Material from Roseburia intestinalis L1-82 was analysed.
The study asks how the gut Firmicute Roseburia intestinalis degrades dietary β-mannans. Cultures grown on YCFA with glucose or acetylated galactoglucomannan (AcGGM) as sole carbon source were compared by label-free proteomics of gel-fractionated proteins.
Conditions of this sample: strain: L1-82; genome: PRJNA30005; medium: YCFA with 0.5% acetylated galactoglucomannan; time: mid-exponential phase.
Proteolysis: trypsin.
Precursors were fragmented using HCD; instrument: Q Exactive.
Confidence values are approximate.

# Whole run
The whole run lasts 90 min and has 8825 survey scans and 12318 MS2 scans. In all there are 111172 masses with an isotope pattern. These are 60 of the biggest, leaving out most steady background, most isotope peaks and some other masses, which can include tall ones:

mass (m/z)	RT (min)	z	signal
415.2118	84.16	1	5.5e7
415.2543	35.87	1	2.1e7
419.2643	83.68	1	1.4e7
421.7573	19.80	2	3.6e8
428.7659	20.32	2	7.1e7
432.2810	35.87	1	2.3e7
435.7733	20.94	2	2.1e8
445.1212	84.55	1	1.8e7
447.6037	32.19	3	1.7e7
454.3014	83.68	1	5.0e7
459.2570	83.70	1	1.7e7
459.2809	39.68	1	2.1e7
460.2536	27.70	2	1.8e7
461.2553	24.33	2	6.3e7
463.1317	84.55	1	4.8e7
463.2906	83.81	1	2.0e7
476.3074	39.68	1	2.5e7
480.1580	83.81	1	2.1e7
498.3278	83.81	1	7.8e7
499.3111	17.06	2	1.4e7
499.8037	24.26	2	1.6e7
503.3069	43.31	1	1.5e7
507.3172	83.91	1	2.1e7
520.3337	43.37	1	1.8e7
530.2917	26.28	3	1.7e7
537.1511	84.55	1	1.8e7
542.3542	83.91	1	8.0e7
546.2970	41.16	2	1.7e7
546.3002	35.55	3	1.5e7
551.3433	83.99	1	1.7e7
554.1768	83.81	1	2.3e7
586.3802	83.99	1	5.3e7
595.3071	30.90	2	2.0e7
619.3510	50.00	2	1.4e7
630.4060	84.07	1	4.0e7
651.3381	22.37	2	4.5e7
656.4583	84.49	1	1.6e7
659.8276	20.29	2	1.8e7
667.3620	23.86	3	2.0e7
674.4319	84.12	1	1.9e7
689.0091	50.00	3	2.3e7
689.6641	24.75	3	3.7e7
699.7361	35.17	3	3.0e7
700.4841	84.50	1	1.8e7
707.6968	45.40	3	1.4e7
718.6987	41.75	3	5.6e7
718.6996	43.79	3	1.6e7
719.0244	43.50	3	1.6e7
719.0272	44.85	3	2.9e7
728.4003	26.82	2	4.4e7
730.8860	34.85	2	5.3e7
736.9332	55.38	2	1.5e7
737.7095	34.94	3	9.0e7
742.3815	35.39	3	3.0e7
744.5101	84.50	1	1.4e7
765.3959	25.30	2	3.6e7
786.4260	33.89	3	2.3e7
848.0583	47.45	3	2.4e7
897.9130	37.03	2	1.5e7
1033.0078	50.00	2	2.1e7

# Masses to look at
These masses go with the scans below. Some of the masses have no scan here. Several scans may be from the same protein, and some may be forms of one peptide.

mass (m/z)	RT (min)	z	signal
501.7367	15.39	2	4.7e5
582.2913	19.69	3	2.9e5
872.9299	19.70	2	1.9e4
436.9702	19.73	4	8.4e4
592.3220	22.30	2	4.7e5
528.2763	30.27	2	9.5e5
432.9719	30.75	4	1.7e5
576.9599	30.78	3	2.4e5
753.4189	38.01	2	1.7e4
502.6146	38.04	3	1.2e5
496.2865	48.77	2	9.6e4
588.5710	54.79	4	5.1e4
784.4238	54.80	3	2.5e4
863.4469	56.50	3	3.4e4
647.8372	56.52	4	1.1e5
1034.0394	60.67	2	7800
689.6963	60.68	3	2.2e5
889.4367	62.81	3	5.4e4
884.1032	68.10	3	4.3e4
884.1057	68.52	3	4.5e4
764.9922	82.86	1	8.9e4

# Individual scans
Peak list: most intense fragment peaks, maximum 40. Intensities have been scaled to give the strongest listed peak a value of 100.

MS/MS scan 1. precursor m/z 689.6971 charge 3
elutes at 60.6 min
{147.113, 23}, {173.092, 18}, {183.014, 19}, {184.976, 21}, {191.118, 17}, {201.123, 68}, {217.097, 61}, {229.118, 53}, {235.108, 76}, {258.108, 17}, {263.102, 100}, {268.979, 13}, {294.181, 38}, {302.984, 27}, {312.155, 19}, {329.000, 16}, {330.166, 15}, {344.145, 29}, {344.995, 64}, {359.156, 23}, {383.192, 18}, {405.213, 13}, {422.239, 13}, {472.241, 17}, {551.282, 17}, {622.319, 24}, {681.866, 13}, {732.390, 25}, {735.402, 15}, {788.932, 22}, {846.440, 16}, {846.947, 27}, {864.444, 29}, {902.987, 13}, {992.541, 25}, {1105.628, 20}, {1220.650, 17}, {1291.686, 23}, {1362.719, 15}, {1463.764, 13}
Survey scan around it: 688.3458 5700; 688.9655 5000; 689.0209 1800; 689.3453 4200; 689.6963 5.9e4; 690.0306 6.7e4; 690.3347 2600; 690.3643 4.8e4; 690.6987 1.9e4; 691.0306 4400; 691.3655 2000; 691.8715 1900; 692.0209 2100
First choice: FDIDLTAADLKELAEQFK
Confidence: secure, 99%
Source protein: Pyruvate, phosphate dikinase (ppdK, A0AAQ2UFV3)
Assignments:
147.113 y1
173.092 int TA
201.123 int DI-CO
229.118 int DI
235.108 a2
258.108 int EQ
263.102 b2
294.181 y2
312.155 int DLT-H2O
330.166 int DLT
344.145 int DID
359.156 int TAAD
405.213 y3-NH3
422.239 y3
551.282 y4
622.319 y5
681.866 y12(2+)
732.390 y13(2+)
735.402 y6
788.932 y14(2+)
846.440 y15(2+)
846.947 y15(2+) 13C
864.444 y7
902.987 y16(2+)
992.541 y8
1105.628 y9
1220.650 y10
1291.686 y11
1362.719 y12
1463.764 y13

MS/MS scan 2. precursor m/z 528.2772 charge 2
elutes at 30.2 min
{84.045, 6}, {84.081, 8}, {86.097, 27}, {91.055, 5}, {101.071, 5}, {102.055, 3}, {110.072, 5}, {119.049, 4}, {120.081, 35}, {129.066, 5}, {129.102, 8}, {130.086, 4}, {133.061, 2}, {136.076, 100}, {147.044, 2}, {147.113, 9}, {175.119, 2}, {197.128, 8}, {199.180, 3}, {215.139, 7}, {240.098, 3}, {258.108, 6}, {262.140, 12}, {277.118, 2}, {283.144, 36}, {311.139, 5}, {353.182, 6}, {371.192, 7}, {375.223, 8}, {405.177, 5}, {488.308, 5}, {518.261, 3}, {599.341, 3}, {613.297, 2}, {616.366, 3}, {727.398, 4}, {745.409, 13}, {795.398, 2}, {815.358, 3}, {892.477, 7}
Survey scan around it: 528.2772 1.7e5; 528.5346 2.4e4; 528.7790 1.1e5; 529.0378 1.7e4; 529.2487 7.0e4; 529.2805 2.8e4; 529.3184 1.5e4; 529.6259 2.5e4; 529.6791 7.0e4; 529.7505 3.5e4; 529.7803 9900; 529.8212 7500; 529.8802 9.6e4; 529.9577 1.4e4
First choice: YFEQLIDK
Confidence: secure, 99%
Source protein: Pyruvate, phosphate dikinase (ppdK, A0AAQ2UFV3)
Assignments:
84.045 immonium E-H2O
84.081 immonium K-NH3
86.097 immonium L/I
101.071 immonium Q
102.055 immonium E
120.081 immonium F
129.102 y1-H2O
130.086 y1-NH3
136.076 immonium Y
147.113 y1
240.098 int EQ-H2O
258.108 int EQ
262.140 y2
277.118 int FE
283.144 a2
311.139 b2
353.182 int EQL-H2O
371.192 int EQL
375.223 y3
405.177 int FEQ
488.308 y4
518.261 int FEQL
599.341 y5-NH3
616.366 y5
727.398 y6-H2O
745.409 y6
892.477 y7

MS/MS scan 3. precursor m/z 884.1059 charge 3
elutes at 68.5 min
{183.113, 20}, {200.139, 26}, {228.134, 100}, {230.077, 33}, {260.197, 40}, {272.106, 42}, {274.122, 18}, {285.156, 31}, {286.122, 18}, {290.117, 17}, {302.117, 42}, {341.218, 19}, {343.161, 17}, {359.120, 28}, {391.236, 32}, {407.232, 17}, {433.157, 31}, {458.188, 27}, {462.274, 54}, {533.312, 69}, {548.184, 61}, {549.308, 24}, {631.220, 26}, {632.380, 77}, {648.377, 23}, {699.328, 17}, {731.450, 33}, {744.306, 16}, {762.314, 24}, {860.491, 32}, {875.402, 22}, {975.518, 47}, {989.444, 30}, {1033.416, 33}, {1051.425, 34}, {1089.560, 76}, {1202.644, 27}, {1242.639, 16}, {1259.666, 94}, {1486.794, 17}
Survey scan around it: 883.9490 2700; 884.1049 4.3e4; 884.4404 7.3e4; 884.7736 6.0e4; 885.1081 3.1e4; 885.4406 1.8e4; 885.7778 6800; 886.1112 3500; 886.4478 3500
First choice: ASMPGMM[+15.9949]DTILNLGLNDEVVAAMIK
Confidence: uncertain, 55%
Not ruled out: ASMPGM[+15.9949]MDTILNLGLNDEVVAAMIK (uncertain, 45%)
These differ only in where the modification sits.
Source protein: Pyruvate, phosphate dikinase (ppdK, A0AAQ2UFV3)
Assignments for the leading candidate:
200.139 int LN-CO
228.134 int LN
230.077 int ND
260.197 y2
272.106 b3-H2O
274.122 int AAM
285.156 int NLG
286.122 int MPG
290.117 b3
341.218 int ILN
343.161 int LND
359.120 int NDE
391.236 y3
433.157 int PGMM[+15.9949]
458.188 int NDEV
462.274 y4
533.312 y5
548.184 int PGMM[+15.9949]D
632.380 y6
731.450 y7
860.491 y8
975.518 y9
1033.416 b10-H2O
1051.425 b10
1089.560 y10
1202.644 y11
1242.639 y12-NH3
1259.666 y12
1486.794 y14

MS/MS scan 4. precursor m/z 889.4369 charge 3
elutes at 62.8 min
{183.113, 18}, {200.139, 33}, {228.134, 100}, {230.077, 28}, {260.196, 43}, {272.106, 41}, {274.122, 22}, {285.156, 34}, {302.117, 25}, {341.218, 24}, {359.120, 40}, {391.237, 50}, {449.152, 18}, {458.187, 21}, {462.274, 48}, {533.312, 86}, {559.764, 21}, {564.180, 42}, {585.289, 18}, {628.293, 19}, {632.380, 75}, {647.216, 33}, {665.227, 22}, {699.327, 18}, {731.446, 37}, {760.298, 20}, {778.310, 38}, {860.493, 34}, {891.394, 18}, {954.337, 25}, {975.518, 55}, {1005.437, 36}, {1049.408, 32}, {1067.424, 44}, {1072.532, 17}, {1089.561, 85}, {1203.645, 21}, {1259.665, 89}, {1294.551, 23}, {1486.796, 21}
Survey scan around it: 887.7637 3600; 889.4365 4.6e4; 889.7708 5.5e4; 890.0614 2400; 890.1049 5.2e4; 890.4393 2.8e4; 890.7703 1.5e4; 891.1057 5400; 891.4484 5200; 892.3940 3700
First choice: ASMPGM[+15.9949]M[+15.9949]DTILNLGLNDEVVAAMIK
Confidence: probable, 90%
Source protein: Pyruvate, phosphate dikinase (ppdK, A0AAQ2UFV3)
Assignments:
200.139 int LN-CO
228.134 int LN
230.077 int ND
260.196 y2
272.106 b3-H2O
274.122 int AAM
285.156 int NLG
302.117 int PGM[+15.9949]
341.218 int ILN
359.120 int NDE
391.237 y3
449.152 int PGM[+15.9949]M[+15.9949]
458.187 int NDEV
462.274 y4
533.312 y5
564.180 int PGM[+15.9949]M[+15.9949]D
632.380 y6
665.227 int PGM[+15.9949]M[+15.9949]DT
731.446 y7
860.493 y8
954.337 b9
975.518 y9
1049.408 b10-H2O
1067.424 b10
1072.532 y10-NH3
1089.561 y10
1259.665 y12
1294.551 b12
1486.796 y14

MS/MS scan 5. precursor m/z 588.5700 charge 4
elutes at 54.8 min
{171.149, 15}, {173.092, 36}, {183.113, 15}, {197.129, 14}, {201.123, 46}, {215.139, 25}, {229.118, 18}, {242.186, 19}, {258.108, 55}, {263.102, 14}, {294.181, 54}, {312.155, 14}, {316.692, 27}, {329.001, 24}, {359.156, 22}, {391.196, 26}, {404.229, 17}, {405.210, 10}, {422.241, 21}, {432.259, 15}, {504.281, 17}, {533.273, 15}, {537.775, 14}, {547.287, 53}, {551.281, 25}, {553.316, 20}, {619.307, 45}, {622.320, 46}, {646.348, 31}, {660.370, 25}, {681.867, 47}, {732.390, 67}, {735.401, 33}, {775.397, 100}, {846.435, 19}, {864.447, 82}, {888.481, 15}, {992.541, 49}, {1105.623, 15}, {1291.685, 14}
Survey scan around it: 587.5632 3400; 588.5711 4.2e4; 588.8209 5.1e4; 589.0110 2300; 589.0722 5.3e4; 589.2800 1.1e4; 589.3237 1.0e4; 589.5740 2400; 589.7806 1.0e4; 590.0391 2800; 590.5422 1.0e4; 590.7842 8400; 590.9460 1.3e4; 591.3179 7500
Relative to scan 1, this peptide measures about 284.18 Da heavier. The peaks in common include scan 1's y5, y6, y7, y8, y9, y11, y12(2+) and y13(2+). Moved by the same mass: scan 1's b2 to 547.287 (b5 here).
First choice: GVKFDIDLTAADLKELAEQFK
Confidence: secure, 99%
Source protein: Pyruvate, phosphate dikinase (ppdK, A0AAQ2UFV3)
Assignments:
173.092 int TA
197.129 int LT-H2O
201.123 int DI-CO
215.139 int LT
229.118 int DI
242.186 int LK
258.108 int EQ
263.102 int FD
294.181 y2
359.156 int TAAD
391.196 int KFD
404.229 y3-H2O
405.210 y3-NH3
422.241 y3
432.259 b4
504.281 int KFDI
533.273 y4-H2O
547.287 b5
551.281 y4
553.316 y9(2+)
622.320 y5
646.348 y11(2+)
660.370 b6
681.867 y12(2+)
732.390 y13(2+)
735.401 y6
775.397 b7
864.447 y7
888.481 b8
992.541 y8
1105.623 y9
1291.685 y11

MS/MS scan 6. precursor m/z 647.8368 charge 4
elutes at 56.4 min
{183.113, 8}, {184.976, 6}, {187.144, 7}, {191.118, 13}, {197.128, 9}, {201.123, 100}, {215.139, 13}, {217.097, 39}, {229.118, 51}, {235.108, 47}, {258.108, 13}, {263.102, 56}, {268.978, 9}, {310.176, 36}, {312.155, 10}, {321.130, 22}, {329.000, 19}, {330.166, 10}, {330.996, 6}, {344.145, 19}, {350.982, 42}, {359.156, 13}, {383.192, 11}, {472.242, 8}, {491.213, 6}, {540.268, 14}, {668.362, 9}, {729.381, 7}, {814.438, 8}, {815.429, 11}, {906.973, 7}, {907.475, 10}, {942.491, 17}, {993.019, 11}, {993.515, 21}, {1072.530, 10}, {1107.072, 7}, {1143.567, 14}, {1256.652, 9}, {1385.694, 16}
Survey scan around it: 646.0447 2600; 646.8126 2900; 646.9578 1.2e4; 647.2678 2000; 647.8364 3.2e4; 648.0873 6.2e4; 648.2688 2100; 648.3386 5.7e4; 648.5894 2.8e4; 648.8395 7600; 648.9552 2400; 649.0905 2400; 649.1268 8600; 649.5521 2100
Compared with scan 1, this peptide measures about 521.25 Da heavier. The peaks in common include that scan's b2. Shifted by that mass: that scan's y1 to 668.362 (y5 here), y2 to 815.429 (y6 here), y4 to 1072.530 (y8 here), y5 to 1143.567 (y9 here), y6 to 1256.652 (y10 here).
First choice: FDIDLTAADLKELAEQFKTEYK
Confidence: secure, 99%
Source protein: Pyruvate, phosphate dikinase (ppdK, A0AAQ2UFV3)
Assignments:
235.108 a2
258.108 int AAD
263.102 b2
310.176 y2
312.155 int DLT-H2O
330.166 int DLT
344.145 int DID
359.156 int TAAD
491.213 b4
540.268 y4
668.362 y5
815.429 y6
906.973 y15(2+)
907.475 y15(2+) 13C
942.491 y16(2+)
993.019 y17(2+)
993.515 y17(2+) 13C
1072.530 y8
1107.072 y19(2+)
1143.567 y9
1256.652 y10
1385.694 y11

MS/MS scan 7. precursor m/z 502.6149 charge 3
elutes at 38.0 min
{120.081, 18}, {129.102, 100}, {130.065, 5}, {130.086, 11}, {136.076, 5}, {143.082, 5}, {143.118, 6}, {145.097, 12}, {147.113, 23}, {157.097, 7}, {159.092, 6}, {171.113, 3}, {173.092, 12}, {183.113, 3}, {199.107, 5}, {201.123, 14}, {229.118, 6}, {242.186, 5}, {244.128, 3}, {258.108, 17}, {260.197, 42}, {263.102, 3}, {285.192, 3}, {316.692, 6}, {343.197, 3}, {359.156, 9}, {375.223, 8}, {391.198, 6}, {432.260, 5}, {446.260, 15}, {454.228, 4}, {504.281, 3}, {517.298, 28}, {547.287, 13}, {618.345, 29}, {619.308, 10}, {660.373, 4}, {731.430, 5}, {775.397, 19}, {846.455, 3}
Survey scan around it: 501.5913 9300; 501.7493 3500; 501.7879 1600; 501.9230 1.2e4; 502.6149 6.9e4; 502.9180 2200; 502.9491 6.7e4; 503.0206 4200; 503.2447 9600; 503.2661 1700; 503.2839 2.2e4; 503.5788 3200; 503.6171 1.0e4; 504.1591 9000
Compared with scan 5, the neutral mass is about 845.43 Da lighter. Recurring here: scan 5's b4, b5, b6 and b7. Moved by the same mass: that scan's y8 to 147.113 (y1 here), y9 to 260.197 (y2 here), y11 to 446.260 (y4 here).
First choice: GVKFDIDLTAADLK
Confidence: secure, 99%
Source protein: Pyruvate, phosphate dikinase (ppdK, A0AAQ2UFV3)
Assignments:
120.081 immonium F
129.102 a2
130.086 y1-NH3
143.082 int AA
145.097 int TA-CO
147.113 y1
157.097 b2
173.092 int TA
201.123 int DI-CO
229.118 int DI
242.186 y2-H2O
244.128 int TAA
258.108 int AAD
260.197 y2
263.102 int FD
285.192 b3
359.156 int TAAD
375.223 y3
391.198 int KFD
432.260 b4
446.260 y4
504.281 int KFDI
517.298 y5
547.287 b5
618.345 y6
660.373 b6
731.430 y7
775.397 b7
846.455 y8

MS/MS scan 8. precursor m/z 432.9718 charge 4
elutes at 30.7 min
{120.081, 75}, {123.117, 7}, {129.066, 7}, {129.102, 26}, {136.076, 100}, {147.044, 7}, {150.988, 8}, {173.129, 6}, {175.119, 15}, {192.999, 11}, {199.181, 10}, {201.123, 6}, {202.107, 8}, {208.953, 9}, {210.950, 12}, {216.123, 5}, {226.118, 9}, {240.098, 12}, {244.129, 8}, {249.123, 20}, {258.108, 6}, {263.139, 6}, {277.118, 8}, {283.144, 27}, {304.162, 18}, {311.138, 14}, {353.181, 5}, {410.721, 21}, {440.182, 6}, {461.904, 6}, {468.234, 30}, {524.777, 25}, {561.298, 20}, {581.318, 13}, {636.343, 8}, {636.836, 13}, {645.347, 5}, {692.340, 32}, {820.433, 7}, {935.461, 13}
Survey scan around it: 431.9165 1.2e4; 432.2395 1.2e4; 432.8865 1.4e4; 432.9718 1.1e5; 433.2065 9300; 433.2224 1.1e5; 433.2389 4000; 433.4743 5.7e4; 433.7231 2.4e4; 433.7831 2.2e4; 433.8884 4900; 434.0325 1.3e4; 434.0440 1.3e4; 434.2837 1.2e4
Relative to scan 2, this peptide measures about 673.32 Da heavier. Shared peaks include that scan's b2. Moved by the same mass: that scan's y1 to 820.433 (y6 here), y2 to 935.461 (y7 here).
First choice: YFEQLIDKMKEER
Confidence: secure, 99%
Source protein: Pyruvate, phosphate dikinase (ppdK, A0AAQ2UFV3)
Assignments:
120.081 immonium F
136.076 immonium Y
175.119 y1
240.098 int EQ-H2O
244.129 int DK
249.123 int FE-CO
258.108 int EQ
277.118 int FE
283.144 a2
304.162 y2
311.138 b2
410.721 y6(2+)
440.182 b3
468.234 y7(2+)
524.777 y8(2+)
561.298 y4
581.318 y9(2+)
636.343 y10-H2O(2+)
636.836 y10-NH3(2+)
645.347 y10(2+)
692.340 y5
820.433 y6
935.461 y7

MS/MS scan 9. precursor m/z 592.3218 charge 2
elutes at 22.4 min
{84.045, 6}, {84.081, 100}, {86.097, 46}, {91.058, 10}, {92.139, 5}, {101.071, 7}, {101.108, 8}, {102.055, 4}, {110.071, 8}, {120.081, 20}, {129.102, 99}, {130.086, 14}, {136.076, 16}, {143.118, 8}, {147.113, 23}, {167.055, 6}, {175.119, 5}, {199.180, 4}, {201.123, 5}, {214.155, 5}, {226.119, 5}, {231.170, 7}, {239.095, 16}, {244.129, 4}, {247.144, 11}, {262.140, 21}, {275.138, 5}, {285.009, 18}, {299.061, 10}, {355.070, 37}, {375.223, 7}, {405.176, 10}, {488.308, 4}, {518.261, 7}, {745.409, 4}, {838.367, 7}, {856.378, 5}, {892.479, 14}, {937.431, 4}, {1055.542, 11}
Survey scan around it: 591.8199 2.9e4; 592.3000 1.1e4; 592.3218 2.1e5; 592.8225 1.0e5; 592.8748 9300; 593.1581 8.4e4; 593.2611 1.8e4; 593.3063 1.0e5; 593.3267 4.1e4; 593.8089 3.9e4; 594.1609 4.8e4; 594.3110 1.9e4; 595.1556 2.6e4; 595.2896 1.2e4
Against scan 2, this peptide measures about 128.09 Da heavier. Recurring here: that scan's y1, y2, y3, y4, y6 and y7.
First choice: KYFEQLIDK
Confidence: secure, 99%
Source protein: Pyruvate, phosphate dikinase (ppdK, A0AAQ2UFV3)
Assignments:
84.045 immonium E-H2O
84.081 immonium K-NH3
86.097 immonium L/I
101.071 immonium Q
101.108 a1
102.055 immonium E
120.081 immonium F
129.102 y1-H2O
130.086 y1-NH3
136.076 immonium Y
147.113 y1
244.129 y2-H2O
262.140 y2
275.138 b2-NH3
375.223 y3
405.176 int FEQ
488.308 y4
518.261 int FEQL
745.409 y6
892.479 y7
1055.542 y8

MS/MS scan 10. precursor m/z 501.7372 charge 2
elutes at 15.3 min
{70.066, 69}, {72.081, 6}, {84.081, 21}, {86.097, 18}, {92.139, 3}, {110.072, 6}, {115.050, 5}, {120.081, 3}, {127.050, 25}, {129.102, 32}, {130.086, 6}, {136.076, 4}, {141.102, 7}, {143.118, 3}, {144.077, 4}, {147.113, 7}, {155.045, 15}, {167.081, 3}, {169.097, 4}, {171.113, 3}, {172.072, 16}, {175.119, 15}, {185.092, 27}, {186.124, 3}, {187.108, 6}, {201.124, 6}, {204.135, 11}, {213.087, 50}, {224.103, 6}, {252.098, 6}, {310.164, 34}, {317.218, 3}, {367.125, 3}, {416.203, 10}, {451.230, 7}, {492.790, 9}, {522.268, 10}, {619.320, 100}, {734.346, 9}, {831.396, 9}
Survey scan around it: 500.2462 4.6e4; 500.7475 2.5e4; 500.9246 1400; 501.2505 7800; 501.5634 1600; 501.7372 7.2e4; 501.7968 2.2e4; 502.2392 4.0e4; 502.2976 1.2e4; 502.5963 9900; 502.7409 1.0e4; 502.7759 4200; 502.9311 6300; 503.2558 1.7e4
First choice: GNPDPAFER
Confidence: secure, 99%
Source protein: Pyruvate, phosphate dikinase (ppdK, A0AAQ2UFV3)
Assignments:
70.066 immonium P
120.081 immonium F
141.102 int PA-CO
144.077 a2
155.045 b2-NH3
169.097 int PA
172.072 b2
175.119 y1
185.092 int PD-CO
213.087 int PD
252.098 b3-NH3
310.164 y5(2+)
367.125 b4-NH3
416.203 y7(2+)
451.230 y3
522.268 y4
619.320 y5
734.346 y6
831.396 y7

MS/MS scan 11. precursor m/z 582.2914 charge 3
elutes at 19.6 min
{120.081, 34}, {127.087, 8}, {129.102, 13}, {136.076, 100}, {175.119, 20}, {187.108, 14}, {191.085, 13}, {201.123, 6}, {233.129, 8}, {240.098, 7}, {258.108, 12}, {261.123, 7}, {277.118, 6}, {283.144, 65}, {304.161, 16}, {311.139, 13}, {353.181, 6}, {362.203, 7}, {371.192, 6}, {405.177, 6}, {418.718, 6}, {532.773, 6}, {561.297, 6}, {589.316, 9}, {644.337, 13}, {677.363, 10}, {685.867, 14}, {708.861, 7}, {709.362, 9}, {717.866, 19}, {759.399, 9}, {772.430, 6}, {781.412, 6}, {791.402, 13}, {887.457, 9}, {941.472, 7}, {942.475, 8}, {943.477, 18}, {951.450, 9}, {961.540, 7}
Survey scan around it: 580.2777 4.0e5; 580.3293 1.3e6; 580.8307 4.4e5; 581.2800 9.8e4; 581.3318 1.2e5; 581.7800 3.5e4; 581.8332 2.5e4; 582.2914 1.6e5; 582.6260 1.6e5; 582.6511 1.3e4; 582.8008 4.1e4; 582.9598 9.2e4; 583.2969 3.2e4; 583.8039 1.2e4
Compared with scan 8, this peptide measures about 15.99 Da heavier. Shared peaks include scan 8's b2, y1, y2 and y4. Shifted by that mass, divided by the ion's charge: that scan's y6(2+) to 418.718, y7 to 951.450, y8(2+) to 532.773, y9(2+) to 589.316.
First choice: YFEQLIDKM[+15.9949]KEER
Confidence: secure, 99%
Source protein: Pyruvate, phosphate dikinase (ppdK, A0AAQ2UFV3)
Assignments:
120.081 immonium F
136.076 immonium Y
175.119 y1
240.098 int EQ-H2O
258.108 int EQ
277.118 int FE
283.144 a2
304.161 y2
311.139 b2
353.181 int EQL-H2O
371.192 int EQL
405.177 int FEQ
418.718 y6(2+)
532.773 y8(2+)
561.297 y4
589.316 y9(2+)
644.337 y10-H2O(2+)
685.867 y11-CH4SO(2+)
708.861 y11-H2O(2+)
709.362 y11-H2O(2+) 13C
717.866 y11(2+)
759.399 y12-CH4SO(2+)
772.430 y6-CH4SO
791.402 y12(2+)
887.457 y7-CH4SO
951.450 y7

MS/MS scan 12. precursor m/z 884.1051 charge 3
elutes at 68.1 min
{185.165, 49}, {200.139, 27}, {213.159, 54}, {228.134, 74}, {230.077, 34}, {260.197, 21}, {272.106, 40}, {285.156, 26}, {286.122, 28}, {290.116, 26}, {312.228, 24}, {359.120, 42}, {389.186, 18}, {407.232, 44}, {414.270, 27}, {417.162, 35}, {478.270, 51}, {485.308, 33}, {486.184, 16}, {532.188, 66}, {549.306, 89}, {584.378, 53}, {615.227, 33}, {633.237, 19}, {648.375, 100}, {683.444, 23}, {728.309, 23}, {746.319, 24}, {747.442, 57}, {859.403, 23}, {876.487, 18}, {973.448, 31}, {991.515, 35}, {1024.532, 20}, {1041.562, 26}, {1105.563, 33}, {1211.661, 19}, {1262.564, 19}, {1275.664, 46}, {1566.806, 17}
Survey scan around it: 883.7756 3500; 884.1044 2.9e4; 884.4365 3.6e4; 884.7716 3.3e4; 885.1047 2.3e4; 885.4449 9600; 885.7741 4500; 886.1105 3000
First choice: ASMPGMMDTILNLGLNDEVVAAM[+15.9949]IK
Confidence: secure, 99%
Source protein: Pyruvate, phosphate dikinase (ppdK, A0AAQ2UFV3)
Assignments:
200.139 int LN-CO
228.134 int LN
230.077 int ND
260.197 y2
272.106 b3-H2O
285.156 int NLG
286.122 int MPG
290.116 b3
359.120 int NDE
389.186 int VAAM[+15.9949]
407.232 y3
414.270 y4-CH4SO
417.162 int MPGM
478.270 y4
485.308 y5-CH4SO
532.188 int PGMMD
549.306 y5
584.378 y6-CH4SO
633.237 int PGMMDT
648.375 y6
683.444 y7-CH4SO
747.442 y7
876.487 y8
991.515 y9
1041.562 y10-CH4SO
1105.563 y10
1211.661 y12-CH4SO
1262.564 b12
1275.664 y12

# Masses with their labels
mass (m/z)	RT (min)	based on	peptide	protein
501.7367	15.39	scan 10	GNPDPAFER	ppdK
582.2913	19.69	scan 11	YFEQLIDKM[+15.9949]KEER	ppdK
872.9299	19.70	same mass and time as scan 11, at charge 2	YFEQLIDKM[+15.9949]KEER	ppdK
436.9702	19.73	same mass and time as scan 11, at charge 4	YFEQLIDKM[+15.9949]KEER	ppdK
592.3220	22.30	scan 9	KYFEQLIDK	ppdK
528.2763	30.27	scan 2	YFEQLIDK	ppdK
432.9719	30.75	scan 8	YFEQLIDKMKEER	ppdK
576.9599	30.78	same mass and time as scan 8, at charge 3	YFEQLIDKMKEER	ppdK
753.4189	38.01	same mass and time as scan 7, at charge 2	GVKFDIDLTAADLK	ppdK
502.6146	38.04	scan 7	GVKFDIDLTAADLK	ppdK
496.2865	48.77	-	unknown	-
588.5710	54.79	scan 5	GVKFDIDLTAADLKELAEQFK	ppdK
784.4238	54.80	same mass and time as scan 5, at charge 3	GVKFDIDLTAADLKELAEQFK	ppdK
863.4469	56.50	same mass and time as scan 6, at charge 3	FDIDLTAADLKELAEQFKTEYK	ppdK
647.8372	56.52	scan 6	FDIDLTAADLKELAEQFKTEYK	ppdK
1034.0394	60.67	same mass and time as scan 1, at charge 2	FDIDLTAADLKELAEQFK	ppdK
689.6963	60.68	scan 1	FDIDLTAADLKELAEQFK	ppdK
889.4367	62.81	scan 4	ASMPGM[+15.9949]M[+15.9949]DTILNLGLNDEVVAAMIK	ppdK
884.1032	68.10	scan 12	ASMPGMMDTILNLGLNDEVVAAM[+15.9949]IK	ppdK
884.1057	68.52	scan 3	ASMPGMM[+15.9949]DTILNLGLNDEVVAAMIK (site uncertain)	ppdK
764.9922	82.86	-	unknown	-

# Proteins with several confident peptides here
- Scans 1, 2, 3, 4, 5, 6, 7, 8, 9, 10, 11 and 12: 9 peptides of Pyruvate, phosphate dikinase (ppdK, A0AAQ2UFV3). These scans cover residues 98-131 and 154-192 of its 880 residues.